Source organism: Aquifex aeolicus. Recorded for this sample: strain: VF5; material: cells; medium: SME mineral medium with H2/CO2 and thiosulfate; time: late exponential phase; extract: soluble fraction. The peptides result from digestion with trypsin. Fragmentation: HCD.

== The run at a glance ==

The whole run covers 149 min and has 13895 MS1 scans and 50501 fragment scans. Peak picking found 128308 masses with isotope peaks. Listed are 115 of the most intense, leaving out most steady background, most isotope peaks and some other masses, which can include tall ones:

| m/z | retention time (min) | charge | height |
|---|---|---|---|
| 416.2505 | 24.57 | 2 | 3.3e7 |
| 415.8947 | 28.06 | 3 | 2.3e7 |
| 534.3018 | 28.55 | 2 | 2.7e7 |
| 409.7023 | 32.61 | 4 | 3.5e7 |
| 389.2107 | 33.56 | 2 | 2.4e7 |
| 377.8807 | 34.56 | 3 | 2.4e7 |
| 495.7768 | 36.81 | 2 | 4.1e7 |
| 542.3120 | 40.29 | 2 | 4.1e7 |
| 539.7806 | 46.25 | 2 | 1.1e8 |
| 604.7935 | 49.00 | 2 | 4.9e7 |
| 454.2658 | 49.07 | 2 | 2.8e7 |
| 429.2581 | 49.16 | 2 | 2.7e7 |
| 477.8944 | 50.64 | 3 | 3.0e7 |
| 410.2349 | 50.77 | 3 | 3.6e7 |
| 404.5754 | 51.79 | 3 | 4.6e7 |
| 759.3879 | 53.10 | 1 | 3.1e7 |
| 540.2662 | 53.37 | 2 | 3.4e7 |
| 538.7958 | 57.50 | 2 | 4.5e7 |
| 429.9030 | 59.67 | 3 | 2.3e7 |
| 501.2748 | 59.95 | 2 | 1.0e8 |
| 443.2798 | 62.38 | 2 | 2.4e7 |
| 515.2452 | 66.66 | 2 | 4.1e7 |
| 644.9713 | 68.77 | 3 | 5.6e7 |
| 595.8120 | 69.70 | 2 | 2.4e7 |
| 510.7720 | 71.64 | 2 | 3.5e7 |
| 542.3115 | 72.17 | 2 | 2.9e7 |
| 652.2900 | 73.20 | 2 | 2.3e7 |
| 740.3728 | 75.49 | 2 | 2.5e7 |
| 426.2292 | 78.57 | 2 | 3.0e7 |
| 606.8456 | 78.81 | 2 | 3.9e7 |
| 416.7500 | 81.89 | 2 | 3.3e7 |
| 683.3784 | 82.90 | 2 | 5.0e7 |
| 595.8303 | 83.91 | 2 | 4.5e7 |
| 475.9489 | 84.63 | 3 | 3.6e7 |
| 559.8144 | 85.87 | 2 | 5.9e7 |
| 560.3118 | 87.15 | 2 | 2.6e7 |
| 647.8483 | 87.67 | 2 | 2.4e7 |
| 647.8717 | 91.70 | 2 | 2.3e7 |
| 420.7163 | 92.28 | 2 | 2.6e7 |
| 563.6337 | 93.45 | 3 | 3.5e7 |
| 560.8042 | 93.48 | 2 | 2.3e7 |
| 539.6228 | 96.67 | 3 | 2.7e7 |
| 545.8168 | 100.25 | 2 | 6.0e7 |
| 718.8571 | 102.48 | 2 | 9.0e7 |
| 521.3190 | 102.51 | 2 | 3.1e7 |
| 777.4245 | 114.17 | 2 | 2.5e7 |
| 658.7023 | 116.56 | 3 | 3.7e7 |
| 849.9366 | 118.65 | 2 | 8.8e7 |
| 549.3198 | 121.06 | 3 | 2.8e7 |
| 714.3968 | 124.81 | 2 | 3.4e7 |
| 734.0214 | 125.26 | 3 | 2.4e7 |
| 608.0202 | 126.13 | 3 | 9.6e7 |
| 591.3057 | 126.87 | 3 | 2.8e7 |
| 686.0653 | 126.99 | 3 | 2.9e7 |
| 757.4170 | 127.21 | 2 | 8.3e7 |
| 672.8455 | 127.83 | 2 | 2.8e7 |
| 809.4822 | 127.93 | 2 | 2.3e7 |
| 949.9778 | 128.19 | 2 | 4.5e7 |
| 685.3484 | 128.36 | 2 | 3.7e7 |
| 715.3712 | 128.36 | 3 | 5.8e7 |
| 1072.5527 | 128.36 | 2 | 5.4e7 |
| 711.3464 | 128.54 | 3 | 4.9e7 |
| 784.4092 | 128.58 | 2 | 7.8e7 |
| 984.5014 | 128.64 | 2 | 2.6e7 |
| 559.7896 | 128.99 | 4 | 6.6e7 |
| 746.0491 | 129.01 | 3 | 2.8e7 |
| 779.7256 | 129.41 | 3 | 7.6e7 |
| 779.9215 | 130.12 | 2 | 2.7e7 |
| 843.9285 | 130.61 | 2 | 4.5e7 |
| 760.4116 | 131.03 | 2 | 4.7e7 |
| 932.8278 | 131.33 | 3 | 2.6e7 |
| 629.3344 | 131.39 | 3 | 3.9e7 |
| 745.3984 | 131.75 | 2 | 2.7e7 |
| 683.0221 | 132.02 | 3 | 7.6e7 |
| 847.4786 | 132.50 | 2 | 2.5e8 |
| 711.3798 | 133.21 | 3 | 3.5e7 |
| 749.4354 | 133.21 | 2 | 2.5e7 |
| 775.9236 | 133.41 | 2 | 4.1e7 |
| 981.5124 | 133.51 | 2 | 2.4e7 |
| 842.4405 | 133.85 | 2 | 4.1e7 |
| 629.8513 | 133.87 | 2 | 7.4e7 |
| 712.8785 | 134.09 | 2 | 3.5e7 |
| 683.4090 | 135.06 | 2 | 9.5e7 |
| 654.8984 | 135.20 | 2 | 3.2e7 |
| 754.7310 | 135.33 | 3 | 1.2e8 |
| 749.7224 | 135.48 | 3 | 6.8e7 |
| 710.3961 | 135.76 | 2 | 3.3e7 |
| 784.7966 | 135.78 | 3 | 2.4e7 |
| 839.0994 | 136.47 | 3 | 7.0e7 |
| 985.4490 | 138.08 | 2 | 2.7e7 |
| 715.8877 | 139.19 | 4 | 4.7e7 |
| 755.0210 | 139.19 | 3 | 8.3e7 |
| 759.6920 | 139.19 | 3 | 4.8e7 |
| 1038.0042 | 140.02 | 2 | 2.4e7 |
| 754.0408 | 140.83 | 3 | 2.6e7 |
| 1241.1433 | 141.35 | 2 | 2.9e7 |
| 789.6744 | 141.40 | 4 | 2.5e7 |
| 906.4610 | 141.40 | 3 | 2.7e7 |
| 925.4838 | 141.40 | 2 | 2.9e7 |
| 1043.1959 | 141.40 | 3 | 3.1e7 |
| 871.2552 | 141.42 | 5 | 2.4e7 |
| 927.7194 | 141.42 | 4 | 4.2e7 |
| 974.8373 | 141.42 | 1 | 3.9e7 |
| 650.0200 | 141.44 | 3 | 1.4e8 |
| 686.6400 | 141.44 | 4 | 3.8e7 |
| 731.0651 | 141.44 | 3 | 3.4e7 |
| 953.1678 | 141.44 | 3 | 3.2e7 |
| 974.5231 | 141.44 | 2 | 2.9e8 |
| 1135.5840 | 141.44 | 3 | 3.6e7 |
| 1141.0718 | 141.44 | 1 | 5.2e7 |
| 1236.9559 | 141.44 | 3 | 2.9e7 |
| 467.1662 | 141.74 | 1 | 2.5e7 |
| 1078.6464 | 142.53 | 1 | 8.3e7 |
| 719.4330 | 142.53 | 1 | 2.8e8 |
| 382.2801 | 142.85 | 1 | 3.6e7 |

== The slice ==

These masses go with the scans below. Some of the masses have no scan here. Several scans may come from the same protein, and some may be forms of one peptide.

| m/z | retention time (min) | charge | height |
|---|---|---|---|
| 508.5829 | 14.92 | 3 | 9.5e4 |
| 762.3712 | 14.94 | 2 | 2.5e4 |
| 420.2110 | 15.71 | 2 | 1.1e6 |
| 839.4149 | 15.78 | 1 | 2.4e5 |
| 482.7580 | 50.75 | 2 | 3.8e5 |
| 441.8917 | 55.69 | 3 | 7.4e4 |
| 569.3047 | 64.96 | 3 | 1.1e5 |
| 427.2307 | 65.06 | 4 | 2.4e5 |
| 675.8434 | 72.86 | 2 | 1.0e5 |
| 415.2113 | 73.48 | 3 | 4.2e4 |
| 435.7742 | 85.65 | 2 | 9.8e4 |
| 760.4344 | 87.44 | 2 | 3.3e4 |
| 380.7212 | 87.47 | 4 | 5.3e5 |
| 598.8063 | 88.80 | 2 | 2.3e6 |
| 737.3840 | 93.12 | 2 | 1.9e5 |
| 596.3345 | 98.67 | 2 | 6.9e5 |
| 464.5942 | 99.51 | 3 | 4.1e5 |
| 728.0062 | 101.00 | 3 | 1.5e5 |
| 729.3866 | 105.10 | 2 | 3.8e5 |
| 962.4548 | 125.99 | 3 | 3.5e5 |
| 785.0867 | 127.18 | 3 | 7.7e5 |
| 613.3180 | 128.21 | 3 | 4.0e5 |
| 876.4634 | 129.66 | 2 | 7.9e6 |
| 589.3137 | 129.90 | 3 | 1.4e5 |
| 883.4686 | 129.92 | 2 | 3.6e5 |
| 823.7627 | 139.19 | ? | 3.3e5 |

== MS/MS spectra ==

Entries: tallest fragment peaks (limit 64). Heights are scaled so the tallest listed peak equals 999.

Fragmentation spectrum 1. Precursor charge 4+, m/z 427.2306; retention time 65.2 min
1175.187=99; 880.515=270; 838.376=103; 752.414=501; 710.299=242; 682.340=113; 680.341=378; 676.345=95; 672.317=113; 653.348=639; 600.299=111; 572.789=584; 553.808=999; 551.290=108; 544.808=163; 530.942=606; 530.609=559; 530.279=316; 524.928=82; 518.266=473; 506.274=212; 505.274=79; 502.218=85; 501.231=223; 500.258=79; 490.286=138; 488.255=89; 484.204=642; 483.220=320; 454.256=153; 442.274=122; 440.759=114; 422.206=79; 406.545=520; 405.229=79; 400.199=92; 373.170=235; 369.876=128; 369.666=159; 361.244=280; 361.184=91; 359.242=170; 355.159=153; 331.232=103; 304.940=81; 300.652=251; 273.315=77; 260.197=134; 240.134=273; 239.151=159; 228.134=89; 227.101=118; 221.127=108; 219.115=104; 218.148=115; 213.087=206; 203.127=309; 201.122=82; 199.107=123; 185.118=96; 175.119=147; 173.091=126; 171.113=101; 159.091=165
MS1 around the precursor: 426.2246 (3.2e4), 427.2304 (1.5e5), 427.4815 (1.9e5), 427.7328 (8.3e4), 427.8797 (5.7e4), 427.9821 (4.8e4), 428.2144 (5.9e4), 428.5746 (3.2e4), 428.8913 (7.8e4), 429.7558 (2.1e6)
Top hit: VQKEDPEKVYETLK [almost certain]
Ions assigned: 228.134 is b2 | 260.197 is y2 | 300.652 is b5++ | 355.159 is internal-KED-H2O | 361.244 is y3 | 373.170 is internal-KED | 440.759 is y7++ | 490.286 is y4 | 501.231 is internal-QKED | 505.274 is y8++ | 544.808 is y9-H2O++ | 553.808 is y9++ | 600.299 is b5 | 653.348 is y5 | 752.414 is y6 | 880.515 is y7

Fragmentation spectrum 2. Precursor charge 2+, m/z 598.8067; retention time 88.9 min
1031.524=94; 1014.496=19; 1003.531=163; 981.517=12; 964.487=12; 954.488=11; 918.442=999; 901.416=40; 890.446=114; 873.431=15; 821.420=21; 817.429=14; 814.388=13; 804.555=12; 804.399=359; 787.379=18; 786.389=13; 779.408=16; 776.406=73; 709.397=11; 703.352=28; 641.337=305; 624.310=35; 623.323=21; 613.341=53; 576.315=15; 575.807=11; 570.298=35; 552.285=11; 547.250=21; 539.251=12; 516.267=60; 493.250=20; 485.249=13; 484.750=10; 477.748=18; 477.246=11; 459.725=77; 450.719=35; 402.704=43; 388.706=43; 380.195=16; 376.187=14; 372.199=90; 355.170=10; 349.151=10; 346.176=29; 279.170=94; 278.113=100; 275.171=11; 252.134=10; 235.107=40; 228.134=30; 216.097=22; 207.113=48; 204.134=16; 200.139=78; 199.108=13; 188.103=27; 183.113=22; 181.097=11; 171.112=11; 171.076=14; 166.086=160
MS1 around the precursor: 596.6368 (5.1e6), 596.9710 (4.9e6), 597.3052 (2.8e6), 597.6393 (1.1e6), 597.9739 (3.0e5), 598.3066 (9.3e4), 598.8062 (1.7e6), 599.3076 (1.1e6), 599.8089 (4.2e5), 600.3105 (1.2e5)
Top hit: NTRPTAYNLF [almost certain]
Ions assigned: 166.086 is y1 | 171.112 is internal-PT-CO | 181.097 is internal-PT-H2O | 188.103 is a2 | 199.108 is internal-PT | 200.139 is internal-NL-CO | 207.113 is internal-AY-CO | 216.097 is b2 | 228.134 is internal-NL | 235.107 is internal-AY | 278.113 is internal-YN | 279.170 is y2 | 349.151 is internal-AYN | 355.170 is b3-NH3 | 372.199 is b3 | 376.187 is y3-NH3 | 402.704 is b7++ | 450.719 is b8-H2O++ | 459.725 is b8++ | 516.267 is b9++ | 539.251 is y4-NH3 | 547.250 is internal-PTAYN | 552.285 is b5-H2O | 570.298 is b5 | 613.341 is a6 | 623.323 is b6-H2O | 624.310 is b6-NH3 | 641.337 is b6 | 776.406 is a7 | 786.389 is b7-H2O | 787.379 is b7-NH3 | 804.399 is b7 | 890.446 is a8 | 901.416 is b8-NH3 | 918.442 is b8 | 964.487 is y8-NH3 | 981.517 is y8 | 1003.531 is a9 | 1014.496 is b9-NH3 | 1031.524 is b9

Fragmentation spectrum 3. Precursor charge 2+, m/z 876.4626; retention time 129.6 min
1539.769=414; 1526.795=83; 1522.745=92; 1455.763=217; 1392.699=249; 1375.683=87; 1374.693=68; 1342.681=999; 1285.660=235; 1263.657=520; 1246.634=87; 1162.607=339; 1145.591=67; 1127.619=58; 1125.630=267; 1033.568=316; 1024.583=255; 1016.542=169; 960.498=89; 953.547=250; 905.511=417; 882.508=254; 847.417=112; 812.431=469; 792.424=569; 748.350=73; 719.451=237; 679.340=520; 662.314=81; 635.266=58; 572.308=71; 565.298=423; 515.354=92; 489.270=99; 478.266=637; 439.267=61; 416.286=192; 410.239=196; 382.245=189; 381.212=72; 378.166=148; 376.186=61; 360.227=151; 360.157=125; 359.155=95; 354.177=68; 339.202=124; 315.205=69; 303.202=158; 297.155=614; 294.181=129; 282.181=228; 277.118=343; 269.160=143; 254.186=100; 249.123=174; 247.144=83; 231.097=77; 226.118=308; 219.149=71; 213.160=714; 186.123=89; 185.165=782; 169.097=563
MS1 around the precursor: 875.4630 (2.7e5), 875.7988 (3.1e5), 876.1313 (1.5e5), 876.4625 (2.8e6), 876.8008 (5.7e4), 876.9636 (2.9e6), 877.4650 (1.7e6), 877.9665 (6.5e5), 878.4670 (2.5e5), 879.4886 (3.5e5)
Top hit: GAPAIGC[Carbamidomethyl]TAAYGFVLGVK [almost certain]
Ions assigned: 226.118 is b3 | 269.160 is a4 | 282.181 is internal-PAI | 297.155 is b4 | 303.202 is y3 | 339.202 is internal-PAIG | 382.245 is a5 | 410.239 is b5 | 416.286 is y4 | 515.354 is y5 | 719.451 is y7 | 812.431 is y16++ | 882.508 is y8 | 953.547 is y9 | 1024.583 is y10 | 1125.630 is y11 | 1285.660 is y12 | 1342.681 is y13 | 1455.763 is y14 | 1526.795 is y15
Probable second peptide in the scan: IVFETEQLLNSPSFK/2 at m/z 876.46, with 213.160 is b2 | 294.181 is y2 | 360.227 is b3 | 381.212 is y3 | 478.266 is y4 | 489.270 is b4 | 565.298 is y5 | 679.340 is y6 | 792.424 is y7 | 847.417 is b7 | 905.511 is y8 | 960.498 is b8 | 1033.568 is y9 | 1162.607 is y10 | 1263.657 is y11 | 1392.699 is y12 | 1539.769 is y13

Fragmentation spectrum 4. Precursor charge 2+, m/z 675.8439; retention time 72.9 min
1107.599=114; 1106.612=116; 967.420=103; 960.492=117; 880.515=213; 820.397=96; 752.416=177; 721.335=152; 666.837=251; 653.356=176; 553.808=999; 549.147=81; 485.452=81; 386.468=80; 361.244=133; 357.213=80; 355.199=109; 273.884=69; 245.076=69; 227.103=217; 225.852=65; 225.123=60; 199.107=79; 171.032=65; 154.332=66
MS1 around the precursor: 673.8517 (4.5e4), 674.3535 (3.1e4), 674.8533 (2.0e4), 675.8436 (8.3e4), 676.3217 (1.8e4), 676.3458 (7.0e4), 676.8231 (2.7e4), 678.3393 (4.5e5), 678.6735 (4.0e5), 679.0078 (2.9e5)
Against scan 1, the neutral mass is about 355.22 Da lighter. Shared peaks include scan 1's y3, y5, y6, y7 and y9++. Shifted by that mass: that scan's b5 to 245.076 (b2 here).
Top hit: EDPEKVYETLK [almost certain]
Ions assigned: 199.107 is internal-PE-CO | 227.103 is internal-PE | 245.076 is b2 | 355.199 is internal-PEK | 357.213 is internal-EKV | 361.244 is y3 | 553.808 is y9++ | 653.356 is y5 | 666.837 is p-H2O++ | 752.416 is y6 | 880.515 is y7 | 1106.612 is y9

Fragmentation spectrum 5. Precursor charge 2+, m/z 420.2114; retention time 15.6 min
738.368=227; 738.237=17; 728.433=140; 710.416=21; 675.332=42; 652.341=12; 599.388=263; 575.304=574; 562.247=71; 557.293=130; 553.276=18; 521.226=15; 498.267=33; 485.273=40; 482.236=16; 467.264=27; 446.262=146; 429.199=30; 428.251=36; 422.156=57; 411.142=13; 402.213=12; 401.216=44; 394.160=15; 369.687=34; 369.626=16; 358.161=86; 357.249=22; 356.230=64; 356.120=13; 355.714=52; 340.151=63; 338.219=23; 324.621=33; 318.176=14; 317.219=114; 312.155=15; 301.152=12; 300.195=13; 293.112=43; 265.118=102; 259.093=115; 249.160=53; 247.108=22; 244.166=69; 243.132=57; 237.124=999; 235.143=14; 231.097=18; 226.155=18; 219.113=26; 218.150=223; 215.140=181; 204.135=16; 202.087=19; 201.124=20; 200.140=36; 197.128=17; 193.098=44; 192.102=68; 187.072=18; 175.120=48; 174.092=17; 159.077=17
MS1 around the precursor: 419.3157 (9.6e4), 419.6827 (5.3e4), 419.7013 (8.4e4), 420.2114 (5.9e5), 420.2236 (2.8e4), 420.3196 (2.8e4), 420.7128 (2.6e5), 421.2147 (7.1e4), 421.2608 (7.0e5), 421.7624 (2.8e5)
Top hit: TYEEVAK [almost certain]
Ions assigned: 200.140 is y2-H2O | 201.124 is y2-NH3 | 218.150 is y2 | 231.097 is internal-EE-CO | 237.124 is a2 | 247.108 is b2-H2O | 259.093 is internal-EE | 265.118 is b2 | 293.112 is internal-YE | 300.195 is y3-NH3 | 317.219 is y3 | 340.151 is internal-EEV-H2O | 358.161 is internal-EEV | 369.687 is y6++ | 394.160 is b3 | 422.156 is internal-YEE | 428.251 is y4-H2O | 429.199 is internal-EEVA | 446.262 is y4 | 557.293 is y5-H2O | 575.304 is y5 | 738.368 is y6
Probable second peptide in the scan: YLDENGK/2 at m/z 419.70, with 204.135 is y2 | 318.176 is y3 | 521.226 is b4 | 562.247 is y5 | 675.332 is y6

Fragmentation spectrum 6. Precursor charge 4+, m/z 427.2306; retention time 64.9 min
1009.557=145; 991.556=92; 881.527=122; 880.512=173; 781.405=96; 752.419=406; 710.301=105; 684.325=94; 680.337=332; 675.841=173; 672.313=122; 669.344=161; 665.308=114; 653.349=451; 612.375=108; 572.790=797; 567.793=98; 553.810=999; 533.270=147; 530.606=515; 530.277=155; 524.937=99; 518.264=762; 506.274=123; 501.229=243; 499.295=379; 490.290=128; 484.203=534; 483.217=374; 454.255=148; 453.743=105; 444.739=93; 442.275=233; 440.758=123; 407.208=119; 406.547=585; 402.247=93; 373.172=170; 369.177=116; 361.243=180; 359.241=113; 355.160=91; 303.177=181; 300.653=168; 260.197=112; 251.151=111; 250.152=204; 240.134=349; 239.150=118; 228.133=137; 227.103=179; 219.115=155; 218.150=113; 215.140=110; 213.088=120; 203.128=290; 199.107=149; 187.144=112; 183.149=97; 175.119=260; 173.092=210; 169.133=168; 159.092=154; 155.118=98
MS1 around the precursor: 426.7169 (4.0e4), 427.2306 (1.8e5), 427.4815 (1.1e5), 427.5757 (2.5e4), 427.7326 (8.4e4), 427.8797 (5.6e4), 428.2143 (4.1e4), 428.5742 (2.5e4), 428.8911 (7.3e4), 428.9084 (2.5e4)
Same precursor as scan 1 and at about the same time. Recurring here: scan 1's y2, y3, y4, y5, y6, y7, y7++ and y9++.
Top hit: VQKEDPEKVYETLK [almost certain]
Ions assigned: 228.133 is b2 | 260.197 is y2 | 300.653 is b5++ | 355.160 is internal-KED-H2O | 361.243 is y3 | 373.172 is internal-KED | 440.758 is y7++ | 490.290 is y4 | 501.229 is internal-QKED | 553.810 is y9++ | 653.349 is y5 | 675.841 is y11++ | 752.419 is y6 | 880.512 is y7 | 991.556 is y8-H2O | 1009.557 is y8

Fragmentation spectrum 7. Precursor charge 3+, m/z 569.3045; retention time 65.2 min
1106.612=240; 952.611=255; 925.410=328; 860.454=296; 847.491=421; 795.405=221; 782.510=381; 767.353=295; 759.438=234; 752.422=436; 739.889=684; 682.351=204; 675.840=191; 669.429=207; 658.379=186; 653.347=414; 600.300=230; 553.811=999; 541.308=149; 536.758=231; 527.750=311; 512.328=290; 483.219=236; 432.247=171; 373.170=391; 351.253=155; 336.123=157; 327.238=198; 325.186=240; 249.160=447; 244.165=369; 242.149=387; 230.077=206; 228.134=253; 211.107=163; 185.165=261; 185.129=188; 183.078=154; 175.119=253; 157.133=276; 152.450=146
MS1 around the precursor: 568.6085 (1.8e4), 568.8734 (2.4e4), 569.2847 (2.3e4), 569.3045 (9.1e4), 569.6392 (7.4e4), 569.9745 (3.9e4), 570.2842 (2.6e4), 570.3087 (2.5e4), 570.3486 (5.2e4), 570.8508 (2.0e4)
The same neutral mass as scan 1, at another charge and at about the same time. The peaks in common include that scan's b2, b5, y5, y6 and y9++.
Top hit: VQKEDPEKVYETLK [highly likely]
Ions assigned: 211.107 is b2-NH3 | 228.134 is b2 | 373.170 is internal-KED | 432.247 is y7-NH3++ | 553.811 is y9++ | 600.300 is b5 | 653.347 is y5 | 675.840 is y11++ | 739.889 is y12++ | 752.422 is y6 | 795.405 is y13-NH3++ | 1106.612 is y9

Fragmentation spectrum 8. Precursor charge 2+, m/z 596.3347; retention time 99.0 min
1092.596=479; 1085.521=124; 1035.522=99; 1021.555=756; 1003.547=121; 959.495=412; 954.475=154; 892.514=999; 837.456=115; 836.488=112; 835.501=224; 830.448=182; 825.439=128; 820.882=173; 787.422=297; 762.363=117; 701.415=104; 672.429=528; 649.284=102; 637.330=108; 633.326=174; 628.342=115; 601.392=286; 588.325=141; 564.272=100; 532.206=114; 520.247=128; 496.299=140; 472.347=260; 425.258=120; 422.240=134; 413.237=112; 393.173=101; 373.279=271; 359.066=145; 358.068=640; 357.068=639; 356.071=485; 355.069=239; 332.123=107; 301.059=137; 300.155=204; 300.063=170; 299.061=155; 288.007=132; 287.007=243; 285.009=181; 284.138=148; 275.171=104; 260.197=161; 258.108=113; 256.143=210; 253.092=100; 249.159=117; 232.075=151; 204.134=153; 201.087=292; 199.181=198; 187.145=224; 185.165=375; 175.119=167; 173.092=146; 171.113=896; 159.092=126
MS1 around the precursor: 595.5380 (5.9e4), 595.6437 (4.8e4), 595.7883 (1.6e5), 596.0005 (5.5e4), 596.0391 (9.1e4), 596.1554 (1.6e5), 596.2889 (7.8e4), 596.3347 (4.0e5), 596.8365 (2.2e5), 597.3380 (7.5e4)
Top hit: VAEGYAEVLLK [almost certain]
Ions assigned: 171.113 is b2 | 258.108 is internal-AEG | 260.197 is y2 | 300.155 is b3 | 373.279 is y3 | 413.237 is internal-AEVL | 472.347 is y4 | 601.392 is y5 | 672.429 is y6 | 892.514 is y8 | 1003.547 is y9-H2O | 1021.555 is y9 | 1092.596 is y10

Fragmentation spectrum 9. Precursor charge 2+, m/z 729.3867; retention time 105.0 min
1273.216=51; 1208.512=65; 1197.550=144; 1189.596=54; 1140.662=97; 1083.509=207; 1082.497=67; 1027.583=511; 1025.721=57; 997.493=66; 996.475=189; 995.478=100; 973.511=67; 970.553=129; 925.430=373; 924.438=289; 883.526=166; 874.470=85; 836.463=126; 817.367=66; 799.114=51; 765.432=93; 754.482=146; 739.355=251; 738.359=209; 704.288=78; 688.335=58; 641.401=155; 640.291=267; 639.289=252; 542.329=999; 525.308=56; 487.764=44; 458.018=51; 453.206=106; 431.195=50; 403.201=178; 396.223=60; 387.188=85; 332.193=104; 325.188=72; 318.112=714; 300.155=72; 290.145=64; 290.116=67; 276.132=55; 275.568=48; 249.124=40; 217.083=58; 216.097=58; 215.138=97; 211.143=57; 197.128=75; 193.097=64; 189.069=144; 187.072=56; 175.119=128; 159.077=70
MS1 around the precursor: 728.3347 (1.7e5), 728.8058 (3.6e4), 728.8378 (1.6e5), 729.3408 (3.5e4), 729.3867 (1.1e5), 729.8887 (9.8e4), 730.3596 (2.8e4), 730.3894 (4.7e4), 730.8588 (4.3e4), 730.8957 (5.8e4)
Top hit: MGEIGSEIVPLNAK [almost certain]
Ions assigned: 187.072 is internal-GE | 189.069 is b2 | 197.128 is internal-VP | 211.143 is internal-PL | 217.083 is internal-SE | 290.116 is a3 | 300.155 is internal-GEI | 318.112 is b3 | 325.188 is internal-PLN | 332.193 is y3 | 387.188 is internal-EIGS | 396.223 is internal-PLNA | 403.201 is a4 | 431.195 is b4 | 525.308 is y5-NH3 | 542.329 is y5 | 641.401 is y6 | 704.288 is b7 | 754.482 is y7 | 883.526 is y8 | 970.553 is y9 | 995.478 is b10-H2O | 1027.583 is y10 | 1140.662 is y11
Probable second peptide in the scan: ASTNSAWVWYDR/2 at m/z 728.33, with 159.077 is b2 | 175.119 is y1 | 290.145 is y2 | 453.206 is y3 | 639.289 is y4 | 738.359 is y5 | 924.438 is y6

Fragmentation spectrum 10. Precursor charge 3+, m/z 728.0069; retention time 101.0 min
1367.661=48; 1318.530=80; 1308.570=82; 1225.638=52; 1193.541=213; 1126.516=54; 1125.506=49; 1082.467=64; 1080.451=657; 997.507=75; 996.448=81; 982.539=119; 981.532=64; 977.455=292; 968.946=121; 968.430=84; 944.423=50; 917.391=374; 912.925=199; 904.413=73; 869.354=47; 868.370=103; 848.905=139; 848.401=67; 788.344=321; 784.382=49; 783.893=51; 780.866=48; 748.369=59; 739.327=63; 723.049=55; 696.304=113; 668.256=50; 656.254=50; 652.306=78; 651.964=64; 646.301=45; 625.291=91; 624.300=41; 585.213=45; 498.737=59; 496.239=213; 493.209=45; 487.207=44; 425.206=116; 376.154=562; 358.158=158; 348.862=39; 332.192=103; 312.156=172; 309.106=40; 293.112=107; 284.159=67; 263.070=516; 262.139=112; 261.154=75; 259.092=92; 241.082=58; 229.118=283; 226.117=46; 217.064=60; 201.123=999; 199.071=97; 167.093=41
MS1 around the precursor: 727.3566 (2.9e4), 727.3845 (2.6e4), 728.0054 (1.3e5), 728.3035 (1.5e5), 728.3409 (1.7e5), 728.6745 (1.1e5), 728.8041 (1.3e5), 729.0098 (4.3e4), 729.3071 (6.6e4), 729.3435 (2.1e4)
Top hit: DIEEEAKEIEKEDYEANK [almost certain]
Ions assigned: 201.123 is a2 | 229.118 is b2 | 241.082 is internal-EE-H2O | 259.092 is internal-EE | 261.154 is y2 | 293.112 is internal-YE | 332.192 is y3 | 358.158 is b3 | 487.207 is b4 | 498.737 is y8++ | 624.300 is y5 | 739.327 is y6 | 748.369 is y12++ | 783.893 is y13++ | 848.401 is y14++ | 868.370 is y7 | 904.413 is y15-NH3++ | 912.925 is y15++ | 917.391 is b15-NH3++ | 944.423 is b8 | 968.430 is y16-H2O++ | 968.946 is y16-NH3++ | 977.455 is y16++ | 996.448 is y8 | 1125.506 is y9 | 1126.516 is y9 isotope
Probable second peptide in the scan: M[Oxidation]DLYEYEAYDK/2 at m/z 728.30, with 262.139 is y2 | 263.070 is b2 | 376.154 is b3 | 425.206 is y3 | 496.239 is y4 | 668.256 is b5 | 788.344 is y6 | 1080.451 is y8 | 1193.541 is y9 | 1308.570 is y10

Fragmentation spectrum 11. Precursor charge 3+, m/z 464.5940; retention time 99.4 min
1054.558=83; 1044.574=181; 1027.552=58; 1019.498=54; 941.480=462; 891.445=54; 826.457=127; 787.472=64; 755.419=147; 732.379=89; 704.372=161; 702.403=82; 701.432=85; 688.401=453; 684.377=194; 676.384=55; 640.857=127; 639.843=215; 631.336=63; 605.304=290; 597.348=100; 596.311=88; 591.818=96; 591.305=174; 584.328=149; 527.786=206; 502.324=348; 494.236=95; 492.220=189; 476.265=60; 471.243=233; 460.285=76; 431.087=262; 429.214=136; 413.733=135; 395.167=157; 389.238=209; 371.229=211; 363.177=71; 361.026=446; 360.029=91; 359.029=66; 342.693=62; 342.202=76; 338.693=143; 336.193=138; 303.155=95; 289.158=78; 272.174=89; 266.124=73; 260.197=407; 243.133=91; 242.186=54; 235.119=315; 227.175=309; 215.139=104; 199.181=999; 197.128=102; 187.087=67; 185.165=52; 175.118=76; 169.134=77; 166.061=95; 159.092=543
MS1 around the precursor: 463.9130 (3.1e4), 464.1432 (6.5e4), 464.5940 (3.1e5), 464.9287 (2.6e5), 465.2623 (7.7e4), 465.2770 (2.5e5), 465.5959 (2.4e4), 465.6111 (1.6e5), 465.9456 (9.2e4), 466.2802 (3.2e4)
Top hit: LPHQEVWLELK [almost certain]
Ions assigned: 159.092 is Imm-W | 242.186 is y2-H2O | 260.197 is y2 | 303.155 is b5++ | 336.193 is y5-NH3++ | 363.177 is internal-PHQ | 371.229 is y3-H2O | 389.238 is y3 | 395.167 is internal-HQE | 429.214 is internal-WLE | 476.265 is b4 | 492.220 is internal-PHQE | 494.236 is internal-HQEV | 502.324 is y4 | 605.304 is b5 | 631.336 is y10-NH3++ | 639.843 is y10++ | 688.401 is y5 | 704.372 is b6 | 787.472 is y6 | 1027.552 is y8-NH3 | 1044.574 is y8
Probable second peptide in the scan: IILIDAASHATLR/3 at m/z 465.28, with 175.118 is y1 | 227.175 is b2 | 460.285 is y4 | 597.348 is y5 | 684.377 is y6 | 755.419 is y7 | 826.457 is y8 | 941.480 is y9 | 1054.558 is y10

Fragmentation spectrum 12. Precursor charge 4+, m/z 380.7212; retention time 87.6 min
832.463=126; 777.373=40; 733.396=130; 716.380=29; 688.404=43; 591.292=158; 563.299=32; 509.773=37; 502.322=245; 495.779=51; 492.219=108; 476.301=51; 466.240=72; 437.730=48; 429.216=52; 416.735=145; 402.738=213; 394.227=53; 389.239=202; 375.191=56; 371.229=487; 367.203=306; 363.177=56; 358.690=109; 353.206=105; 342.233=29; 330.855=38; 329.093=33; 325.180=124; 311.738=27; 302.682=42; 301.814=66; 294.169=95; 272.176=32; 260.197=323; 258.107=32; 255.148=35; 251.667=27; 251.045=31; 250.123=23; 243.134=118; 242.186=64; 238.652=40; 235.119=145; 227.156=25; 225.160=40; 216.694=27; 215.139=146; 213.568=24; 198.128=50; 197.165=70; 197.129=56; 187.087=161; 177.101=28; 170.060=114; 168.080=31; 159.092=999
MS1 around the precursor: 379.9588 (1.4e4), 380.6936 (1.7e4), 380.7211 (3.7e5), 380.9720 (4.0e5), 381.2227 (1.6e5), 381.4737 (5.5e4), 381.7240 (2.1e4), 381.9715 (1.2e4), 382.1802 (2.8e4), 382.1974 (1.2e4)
Relative to scan 11, this peptide measures about 128.10 Da heavier. Shared peaks include that scan's y2, y3, y4 and y5. Moved by the same mass, divided by the ion's charge: that scan's b5 to 733.396 (b6 here), b5++ to 367.203 (b6++ here), b6 to 832.463 (b7 here).
Top hit: KLPHQEVWLELK [almost certain]
Ions assigned: 159.092 is Imm-W | 215.139 is internal-LE-CO | 225.160 is b2-NH3 | 235.119 is internal-PH | 238.652 is b4++ | 242.186 is b2 | 243.134 is internal-LE | 251.667 is y4++ | 258.107 is internal-QE | 260.197 is y2 | 294.169 is b5-NH3++ | 302.682 is b5++ | 358.690 is b6-NH3++ | 363.177 is internal-PHQ | 367.203 is b6++ | 371.229 is y3-H2O | 389.239 is y3 | 416.735 is b7++ | 476.301 is b4 | 492.219 is internal-PHQE | 502.322 is y4 | 509.773 is b8++ | 591.292 is internal-PHQEV | 688.404 is y5 | 716.380 is b6-NH3 | 733.396 is b6 | 832.463 is b7

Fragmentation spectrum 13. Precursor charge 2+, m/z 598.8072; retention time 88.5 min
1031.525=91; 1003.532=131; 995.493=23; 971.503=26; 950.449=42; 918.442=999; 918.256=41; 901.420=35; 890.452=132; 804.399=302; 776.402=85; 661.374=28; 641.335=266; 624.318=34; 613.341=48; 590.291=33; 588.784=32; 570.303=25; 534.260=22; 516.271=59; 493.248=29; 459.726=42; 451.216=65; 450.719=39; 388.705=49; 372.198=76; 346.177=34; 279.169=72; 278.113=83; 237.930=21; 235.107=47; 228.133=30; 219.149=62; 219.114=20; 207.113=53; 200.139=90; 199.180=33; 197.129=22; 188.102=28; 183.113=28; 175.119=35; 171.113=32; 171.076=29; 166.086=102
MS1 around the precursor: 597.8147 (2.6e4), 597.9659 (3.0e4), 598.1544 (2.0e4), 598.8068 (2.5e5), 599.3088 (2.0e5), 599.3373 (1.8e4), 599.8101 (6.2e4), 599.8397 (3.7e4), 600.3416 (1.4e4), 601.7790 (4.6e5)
The same precursor as scan 2 and at about the same time. The peaks in common include that scan's b6, b7, b8, b8++, b9, b9++, y1 and y2.
Top hit: NTRPTAYNLF [almost certain]
Ions assigned: 166.086 is y1 | 188.102 is a2 | 200.139 is internal-NL-CO | 207.113 is internal-AY-CO | 228.133 is internal-NL | 235.107 is internal-AY | 278.113 is internal-YN | 279.169 is y2 | 372.198 is b3 | 450.719 is b8-H2O++ | 451.216 is b8-NH3++ | 459.726 is b8++ | 516.271 is b9++ | 570.303 is b5 | 590.291 is p-NH3++ | 613.341 is a6 | 641.335 is b6 | 776.402 is a7 | 804.399 is b7 | 890.452 is a8 | 901.420 is b8-NH3 | 918.442 is b8 | 1003.532 is a9 | 1031.525 is b9

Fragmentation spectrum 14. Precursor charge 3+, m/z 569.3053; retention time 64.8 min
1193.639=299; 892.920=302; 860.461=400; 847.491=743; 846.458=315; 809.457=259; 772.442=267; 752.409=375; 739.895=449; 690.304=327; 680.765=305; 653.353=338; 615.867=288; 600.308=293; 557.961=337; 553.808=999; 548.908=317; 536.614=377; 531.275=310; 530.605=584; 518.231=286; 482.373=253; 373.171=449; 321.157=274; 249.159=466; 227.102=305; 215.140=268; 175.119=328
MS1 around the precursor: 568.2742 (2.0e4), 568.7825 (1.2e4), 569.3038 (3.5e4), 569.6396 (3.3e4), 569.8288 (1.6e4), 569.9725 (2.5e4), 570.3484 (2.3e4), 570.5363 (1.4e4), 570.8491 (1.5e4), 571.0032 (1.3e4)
Same neutral mass as scan 1, at another charge and at about the same time. The peaks in common include that scan's b5, y5, y6 and y9++.
Top hit: VQKEDPEKVYETLK [highly likely]
Ions assigned: 373.171 is internal-KED | 553.808 is y9++ | 600.308 is b5 | 653.353 is y5 | 739.895 is y12++ | 752.409 is y6

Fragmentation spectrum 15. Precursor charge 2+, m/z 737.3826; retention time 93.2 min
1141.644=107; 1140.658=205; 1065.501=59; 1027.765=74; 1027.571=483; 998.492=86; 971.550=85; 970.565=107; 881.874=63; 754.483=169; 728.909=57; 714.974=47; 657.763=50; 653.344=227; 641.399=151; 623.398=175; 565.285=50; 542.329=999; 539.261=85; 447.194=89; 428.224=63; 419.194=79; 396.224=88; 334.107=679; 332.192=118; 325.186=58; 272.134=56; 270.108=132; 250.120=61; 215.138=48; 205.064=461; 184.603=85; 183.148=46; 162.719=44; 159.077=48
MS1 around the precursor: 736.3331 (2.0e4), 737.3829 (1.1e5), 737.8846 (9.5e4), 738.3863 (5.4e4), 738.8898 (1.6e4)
Against scan 9, the neutral mass is about 15.99 Da heavier. Recurring here: scan 9's y3, y5, y6, y7, y9, y10 and y11. Moved by the same mass: that scan's b2 to 205.064, b3 to 334.107, b4 to 447.194.
Top hit: M[Oxidation]GEIGSEIVPLNAK [almost certain]
Ions assigned: 205.064 is b2 | 270.108 is b3-CH4SO | 325.186 is internal-PLN | 332.192 is y3 | 334.107 is b3 | 396.224 is internal-PLNA | 419.194 is a4 | 447.194 is b4 | 542.329 is y5 | 641.399 is y6 | 754.483 is y7 | 970.565 is y9 | 1027.571 is y10 | 1140.658 is y11

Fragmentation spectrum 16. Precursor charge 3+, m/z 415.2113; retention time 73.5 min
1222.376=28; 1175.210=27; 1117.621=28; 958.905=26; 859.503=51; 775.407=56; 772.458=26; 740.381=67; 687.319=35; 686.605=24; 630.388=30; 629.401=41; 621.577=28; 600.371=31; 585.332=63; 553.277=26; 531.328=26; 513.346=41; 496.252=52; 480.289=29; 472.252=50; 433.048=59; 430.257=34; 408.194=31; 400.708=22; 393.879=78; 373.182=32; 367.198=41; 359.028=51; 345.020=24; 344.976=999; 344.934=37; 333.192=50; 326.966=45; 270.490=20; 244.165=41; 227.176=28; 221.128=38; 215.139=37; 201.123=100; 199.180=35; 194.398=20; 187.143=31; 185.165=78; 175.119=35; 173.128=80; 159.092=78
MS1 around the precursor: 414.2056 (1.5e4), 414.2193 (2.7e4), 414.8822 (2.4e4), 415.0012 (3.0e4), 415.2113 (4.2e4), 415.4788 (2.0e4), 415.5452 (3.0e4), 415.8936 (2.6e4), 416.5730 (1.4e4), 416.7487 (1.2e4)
Top hit: M[Oxidation]EVKPFYWK [highly likely]
Ions assigned: 159.092 is Imm-W | 333.192 is y2 | 393.879 is p-CH4SO+++ | 496.252 is y3 | 740.381 is y5

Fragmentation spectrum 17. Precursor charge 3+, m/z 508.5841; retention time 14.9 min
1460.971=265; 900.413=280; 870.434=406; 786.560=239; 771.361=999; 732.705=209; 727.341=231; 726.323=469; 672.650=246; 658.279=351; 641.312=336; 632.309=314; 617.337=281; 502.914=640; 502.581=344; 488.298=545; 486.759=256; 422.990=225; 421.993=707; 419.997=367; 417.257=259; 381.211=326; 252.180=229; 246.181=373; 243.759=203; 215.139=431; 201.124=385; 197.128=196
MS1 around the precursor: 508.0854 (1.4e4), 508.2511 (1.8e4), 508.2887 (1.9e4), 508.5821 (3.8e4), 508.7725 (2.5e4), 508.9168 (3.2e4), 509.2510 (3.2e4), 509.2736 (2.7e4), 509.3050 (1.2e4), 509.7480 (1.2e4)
Top hit: EIEKEDYEANKR [highly likely]
Ions assigned: 215.139 is a2 | 417.257 is y3 | 488.298 is y4 | 502.581 is p-H2O+++ | 502.914 is p-NH3+++ | 617.337 is y5 | 632.309 is y10-H2O++ | 641.312 is y10++ | 726.323 is b6-H2O

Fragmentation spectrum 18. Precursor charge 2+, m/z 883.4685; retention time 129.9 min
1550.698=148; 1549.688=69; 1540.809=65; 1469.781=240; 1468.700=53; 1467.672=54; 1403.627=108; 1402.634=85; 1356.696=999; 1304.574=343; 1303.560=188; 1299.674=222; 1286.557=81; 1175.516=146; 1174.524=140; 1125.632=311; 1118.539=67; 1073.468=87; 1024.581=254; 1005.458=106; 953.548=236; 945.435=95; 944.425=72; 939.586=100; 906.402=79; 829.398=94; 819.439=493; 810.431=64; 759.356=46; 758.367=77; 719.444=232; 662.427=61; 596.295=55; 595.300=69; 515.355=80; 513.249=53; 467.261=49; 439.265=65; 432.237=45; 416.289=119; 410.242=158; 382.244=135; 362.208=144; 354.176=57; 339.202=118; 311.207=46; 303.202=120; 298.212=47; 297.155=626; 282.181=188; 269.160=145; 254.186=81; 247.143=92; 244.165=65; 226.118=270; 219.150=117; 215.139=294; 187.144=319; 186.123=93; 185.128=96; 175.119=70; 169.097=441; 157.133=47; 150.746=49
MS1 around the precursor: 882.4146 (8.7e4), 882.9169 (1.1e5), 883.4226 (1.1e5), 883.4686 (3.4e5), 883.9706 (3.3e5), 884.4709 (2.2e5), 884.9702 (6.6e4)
Compared with scan 3, this peptide measures about 14.01 Da heavier. Recurring here: scan 3's b5, y3, y4, y5, y7, y9, y10 and y11. Moved by the same mass, divided by the ion's charge: that scan's y12 to 1299.674, y13 to 1356.696, y14 to 1469.781, y15 to 1540.809, y16++ to 819.439.
Top hit: GAPAIGC[Propionamide]TAAYGFVLGVK [highly likely]
Ions assigned: 157.133 is internal-AI-CO | 169.097 is internal-AP | 185.128 is internal-AI | 219.150 is internal-FV-CO | 226.118 is b3 | 247.143 is internal-FV | 269.160 is a4 | 282.181 is internal-PAI | 297.155 is b4 | 303.202 is y3 | 339.202 is internal-PAIG | 382.244 is a5 | 410.242 is b5 | 416.289 is y4 | 439.265 is a6 | 467.261 is b6 | 513.249 is internal-PAIGC[Propionamide] | 515.355 is y5 | 662.427 is y6 | 719.444 is y7 | 810.431 is y16-H2O++ | 819.439 is y16++ | 953.548 is y9 | 1024.581 is y10 | 1125.632 is y11 | 1299.674 is y12 | 1356.696 is y13 | 1469.781 is y14 | 1540.809 is y15

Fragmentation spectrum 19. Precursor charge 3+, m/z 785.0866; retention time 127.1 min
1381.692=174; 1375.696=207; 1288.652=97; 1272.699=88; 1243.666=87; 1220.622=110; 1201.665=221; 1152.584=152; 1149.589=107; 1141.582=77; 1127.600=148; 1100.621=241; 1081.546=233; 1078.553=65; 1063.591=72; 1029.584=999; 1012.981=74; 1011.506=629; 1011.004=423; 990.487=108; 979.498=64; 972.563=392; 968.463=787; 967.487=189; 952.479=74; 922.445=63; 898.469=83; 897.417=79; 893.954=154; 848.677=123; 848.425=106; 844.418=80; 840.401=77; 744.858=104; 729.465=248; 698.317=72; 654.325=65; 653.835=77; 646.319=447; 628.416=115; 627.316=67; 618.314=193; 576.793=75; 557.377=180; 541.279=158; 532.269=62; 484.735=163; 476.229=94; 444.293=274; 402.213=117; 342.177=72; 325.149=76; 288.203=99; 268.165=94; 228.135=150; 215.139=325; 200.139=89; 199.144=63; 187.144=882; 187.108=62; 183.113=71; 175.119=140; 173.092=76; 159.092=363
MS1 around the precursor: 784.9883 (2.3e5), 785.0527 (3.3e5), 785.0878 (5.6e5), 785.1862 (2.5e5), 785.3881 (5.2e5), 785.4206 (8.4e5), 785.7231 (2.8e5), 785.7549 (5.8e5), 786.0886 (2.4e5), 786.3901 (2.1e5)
Top hit: ILTHC[Carbamidomethyl]NTGALATAGWGTALGVIR [almost certain]
Ions assigned: 159.092 is Imm-W | 173.092 is internal-AT | 175.119 is y1 | 187.144 is internal-LT-CO | 215.139 is internal-LT | 288.203 is y2 | 444.293 is y4 | 484.735 is b9++ | 532.269 is b10-H2O++ | 541.279 is b10++ | 557.377 is y5 | 576.793 is b11++ | 618.314 is b12-H2O++ | 627.316 is b12++ | 628.416 is y6 | 653.835 is b13-H2O++ | 654.325 is b13-NH3++ | 729.465 is y7 | 840.401 is b7 | 897.417 is b8 | 968.463 is b9 | 972.563 is y9 | 1029.584 is y10 | 1081.546 is b10 | 1100.621 is y11 | 1152.584 is b11 | 1201.665 is y12 | 1272.699 is y13 | 1381.692 is b14

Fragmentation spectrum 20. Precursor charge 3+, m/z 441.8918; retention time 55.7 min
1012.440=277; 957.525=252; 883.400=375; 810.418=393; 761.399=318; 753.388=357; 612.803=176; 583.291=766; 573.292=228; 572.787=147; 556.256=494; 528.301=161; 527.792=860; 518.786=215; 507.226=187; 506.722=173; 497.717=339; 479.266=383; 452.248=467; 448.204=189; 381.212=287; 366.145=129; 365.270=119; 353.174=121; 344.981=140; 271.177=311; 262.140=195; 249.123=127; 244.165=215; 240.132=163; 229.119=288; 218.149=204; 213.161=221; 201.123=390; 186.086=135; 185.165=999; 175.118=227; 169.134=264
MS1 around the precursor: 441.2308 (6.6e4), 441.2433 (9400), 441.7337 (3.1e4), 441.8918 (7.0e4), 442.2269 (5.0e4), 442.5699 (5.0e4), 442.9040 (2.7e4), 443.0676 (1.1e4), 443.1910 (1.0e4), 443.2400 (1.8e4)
Top hit: VLVEC[Carbamidomethyl]FKGEDK [almost certain]
Ions assigned: 185.165 is a2 | 213.161 is b2 | 262.140 is y2 | 448.204 is y4 | 497.717 is y8-H2O++ | 506.722 is y8++ | 507.226 is y8++ isotope | 556.256 is y9++ | 583.291 is b5-H2O | 612.803 is y10++ | 883.400 is y7 | 1012.440 is y8

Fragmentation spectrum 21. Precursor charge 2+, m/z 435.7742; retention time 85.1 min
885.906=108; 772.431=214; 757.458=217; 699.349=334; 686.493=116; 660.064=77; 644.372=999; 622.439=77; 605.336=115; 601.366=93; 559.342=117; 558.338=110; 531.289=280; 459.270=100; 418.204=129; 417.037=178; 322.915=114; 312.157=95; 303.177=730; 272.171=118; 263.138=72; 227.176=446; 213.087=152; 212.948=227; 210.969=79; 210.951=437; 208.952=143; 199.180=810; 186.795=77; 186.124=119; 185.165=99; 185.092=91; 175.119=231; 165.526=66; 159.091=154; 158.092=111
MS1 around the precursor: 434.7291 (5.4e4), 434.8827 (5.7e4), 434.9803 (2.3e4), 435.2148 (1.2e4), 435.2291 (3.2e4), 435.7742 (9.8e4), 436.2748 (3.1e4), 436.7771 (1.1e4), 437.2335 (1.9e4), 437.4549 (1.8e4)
Top hit: LLLLDQR [almost certain]
Ions assigned: 158.092 is y1-NH3 | 175.119 is y1 | 199.180 is a2 | 227.176 is b2 | 303.177 is y2 | 418.204 is y3 | 531.289 is y4 | 644.372 is y5 | 757.458 is y6

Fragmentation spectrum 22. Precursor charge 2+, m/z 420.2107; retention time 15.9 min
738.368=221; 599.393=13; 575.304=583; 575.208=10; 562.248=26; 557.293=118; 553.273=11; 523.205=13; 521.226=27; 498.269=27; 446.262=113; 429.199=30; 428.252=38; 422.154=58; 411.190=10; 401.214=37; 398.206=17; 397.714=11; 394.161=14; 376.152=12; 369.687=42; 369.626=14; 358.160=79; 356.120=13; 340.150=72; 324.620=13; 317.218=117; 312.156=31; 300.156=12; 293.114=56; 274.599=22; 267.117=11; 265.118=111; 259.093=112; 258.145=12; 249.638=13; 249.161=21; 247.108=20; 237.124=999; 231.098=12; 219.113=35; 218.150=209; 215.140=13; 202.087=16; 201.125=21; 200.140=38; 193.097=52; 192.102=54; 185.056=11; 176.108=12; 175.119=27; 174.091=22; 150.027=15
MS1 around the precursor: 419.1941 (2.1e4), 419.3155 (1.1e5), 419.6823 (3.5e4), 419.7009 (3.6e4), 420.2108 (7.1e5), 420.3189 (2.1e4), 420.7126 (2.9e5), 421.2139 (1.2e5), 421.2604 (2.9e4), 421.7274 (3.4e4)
Same precursor as scan 5 and at about the same time. The peaks in common include that scan's b2, b3, y2, y3, y4, y5, y6 and y6++.
Top hit: TYEEVAK [almost certain]
Ions assigned: 200.140 is y2-H2O | 201.125 is y2-NH3 | 218.150 is y2 | 231.098 is internal-EE-CO | 237.124 is a2 | 247.108 is b2-H2O | 259.093 is internal-EE | 265.118 is b2 | 293.114 is internal-YE | 300.156 is internal-EVA | 317.218 is y3 | 340.150 is internal-EEV-H2O | 358.160 is internal-EEV | 369.687 is y6++ | 376.152 is b3-H2O | 394.161 is b3 | 422.154 is internal-YEE | 428.252 is y4-H2O | 429.199 is internal-EEVA | 446.262 is y4 | 521.226 is internal-YEEV | 523.205 is b4 | 557.293 is y5-H2O | 575.304 is y5 | 738.368 is y6

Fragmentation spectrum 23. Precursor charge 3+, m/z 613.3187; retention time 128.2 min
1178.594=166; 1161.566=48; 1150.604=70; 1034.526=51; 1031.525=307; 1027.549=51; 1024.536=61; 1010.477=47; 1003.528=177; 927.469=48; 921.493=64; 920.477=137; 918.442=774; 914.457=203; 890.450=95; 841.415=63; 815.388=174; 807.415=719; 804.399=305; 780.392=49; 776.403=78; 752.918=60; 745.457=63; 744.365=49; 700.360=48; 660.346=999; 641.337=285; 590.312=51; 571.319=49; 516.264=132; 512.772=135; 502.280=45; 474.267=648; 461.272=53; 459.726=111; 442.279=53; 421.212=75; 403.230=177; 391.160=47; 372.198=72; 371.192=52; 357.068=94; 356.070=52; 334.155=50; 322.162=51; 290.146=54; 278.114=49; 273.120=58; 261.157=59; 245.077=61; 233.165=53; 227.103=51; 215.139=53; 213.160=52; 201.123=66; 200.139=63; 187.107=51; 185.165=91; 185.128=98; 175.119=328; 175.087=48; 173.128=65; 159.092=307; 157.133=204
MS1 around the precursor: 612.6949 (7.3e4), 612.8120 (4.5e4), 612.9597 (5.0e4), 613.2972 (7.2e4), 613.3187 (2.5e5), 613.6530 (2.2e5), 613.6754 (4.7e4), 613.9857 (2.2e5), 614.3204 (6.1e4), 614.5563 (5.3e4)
Compared with scan 13, this peptide measures about 641.33 Da heavier. Shared peaks include that scan's b3, b6, b7, b8, b8++, b9 and b9++. Shifted by that mass: that scan's y1 to 807.415 (y6 here).
Top hit: NTRPTAYNLFWALDR [almost certain]
Ions assigned: 157.133 is internal-AL-CO | 159.092 is Imm-W | 175.119 is y1 | 185.128 is internal-AL | 233.165 is internal-LF-CO | 261.157 is internal-LF | 273.120 is y2-NH3 | 278.114 is internal-YN | 290.146 is y2 | 322.162 is y5-NH3++ | 334.155 is internal-FW | 372.198 is b3 | 403.230 is y3 | 459.726 is b8++ | 474.267 is y4 | 516.264 is b9++ | 641.337 is b6 | 660.346 is y5 | 776.403 is a7 | 804.399 is b7 | 807.415 is y6 | 890.450 is a8 | 918.442 is b8 | 1003.528 is a9 | 1031.525 is b9 | 1150.604 is a10 | 1161.566 is b10-NH3 | 1178.594 is b10

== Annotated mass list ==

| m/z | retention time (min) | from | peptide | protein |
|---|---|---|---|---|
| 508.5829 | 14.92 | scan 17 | EIEKEDYEANKR | mtnA |
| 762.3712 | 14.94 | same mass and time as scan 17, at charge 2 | EIEKEDYEANKR | mtnA |
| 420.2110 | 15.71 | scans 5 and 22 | TYEEVAK | mtnA |
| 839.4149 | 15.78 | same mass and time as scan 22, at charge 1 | TYEEVAK | mtnA |
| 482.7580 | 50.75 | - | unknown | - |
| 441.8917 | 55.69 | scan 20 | VLVEC[Carbamidomethyl]FKGEDK | mtnA |
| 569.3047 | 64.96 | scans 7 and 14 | VQKEDPEKVYETLK | mtnA |
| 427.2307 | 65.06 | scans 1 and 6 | VQKEDPEKVYETLK | mtnA |
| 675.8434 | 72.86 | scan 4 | EDPEKVYETLK | mtnA |
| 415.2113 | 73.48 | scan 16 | M[Oxidation]EVKPFYWK | mtnA |
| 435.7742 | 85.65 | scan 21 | LLLLDQR | mtnA |
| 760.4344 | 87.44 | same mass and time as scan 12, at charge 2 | KLPHQEVWLELK | mtnA |
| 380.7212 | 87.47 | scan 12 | KLPHQEVWLELK | mtnA |
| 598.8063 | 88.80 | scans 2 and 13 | NTRPTAYNLF | mtnA |
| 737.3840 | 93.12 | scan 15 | M[Oxidation]GEIGSEIVPLNAK | mtnA |
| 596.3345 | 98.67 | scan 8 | VAEGYAEVLLK | mtnA |
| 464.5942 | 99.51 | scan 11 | LPHQEVWLELK | mtnA |
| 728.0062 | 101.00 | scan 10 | DIEEEAKEIEKEDYEANK | mtnA |
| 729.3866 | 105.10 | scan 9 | MGEIGSEIVPLNAK | mtnA |
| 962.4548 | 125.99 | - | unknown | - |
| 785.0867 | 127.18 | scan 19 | ILTHC[Carbamidomethyl]NTGALATAGWGTALGVIR | a variant or close relative of mtnA |
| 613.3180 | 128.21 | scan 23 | NTRPTAYNLFWALDR | mtnA |
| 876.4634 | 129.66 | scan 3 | GAPAIGC[Carbamidomethyl]TAAYGFVLGVK | mtnA |
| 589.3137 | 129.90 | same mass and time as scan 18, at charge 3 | GAPAIGC[Propionamide]TAAYGFVLGVK | mtnA |
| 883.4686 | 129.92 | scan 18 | GAPAIGC[Propionamide]TAAYGFVLGVK | mtnA |
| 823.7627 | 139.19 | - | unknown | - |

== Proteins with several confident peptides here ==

- Scans 1, 2, 3, 4, 5, 6, 7, 8, 9, 10, 11, 12, 13, 14, 15, 16, 17, 18, 19, 20, 21, 22 and 23: 16 peptides of Methylthioribose-1-phosphate isomerase (mtnA, O67879) or of its close relatives.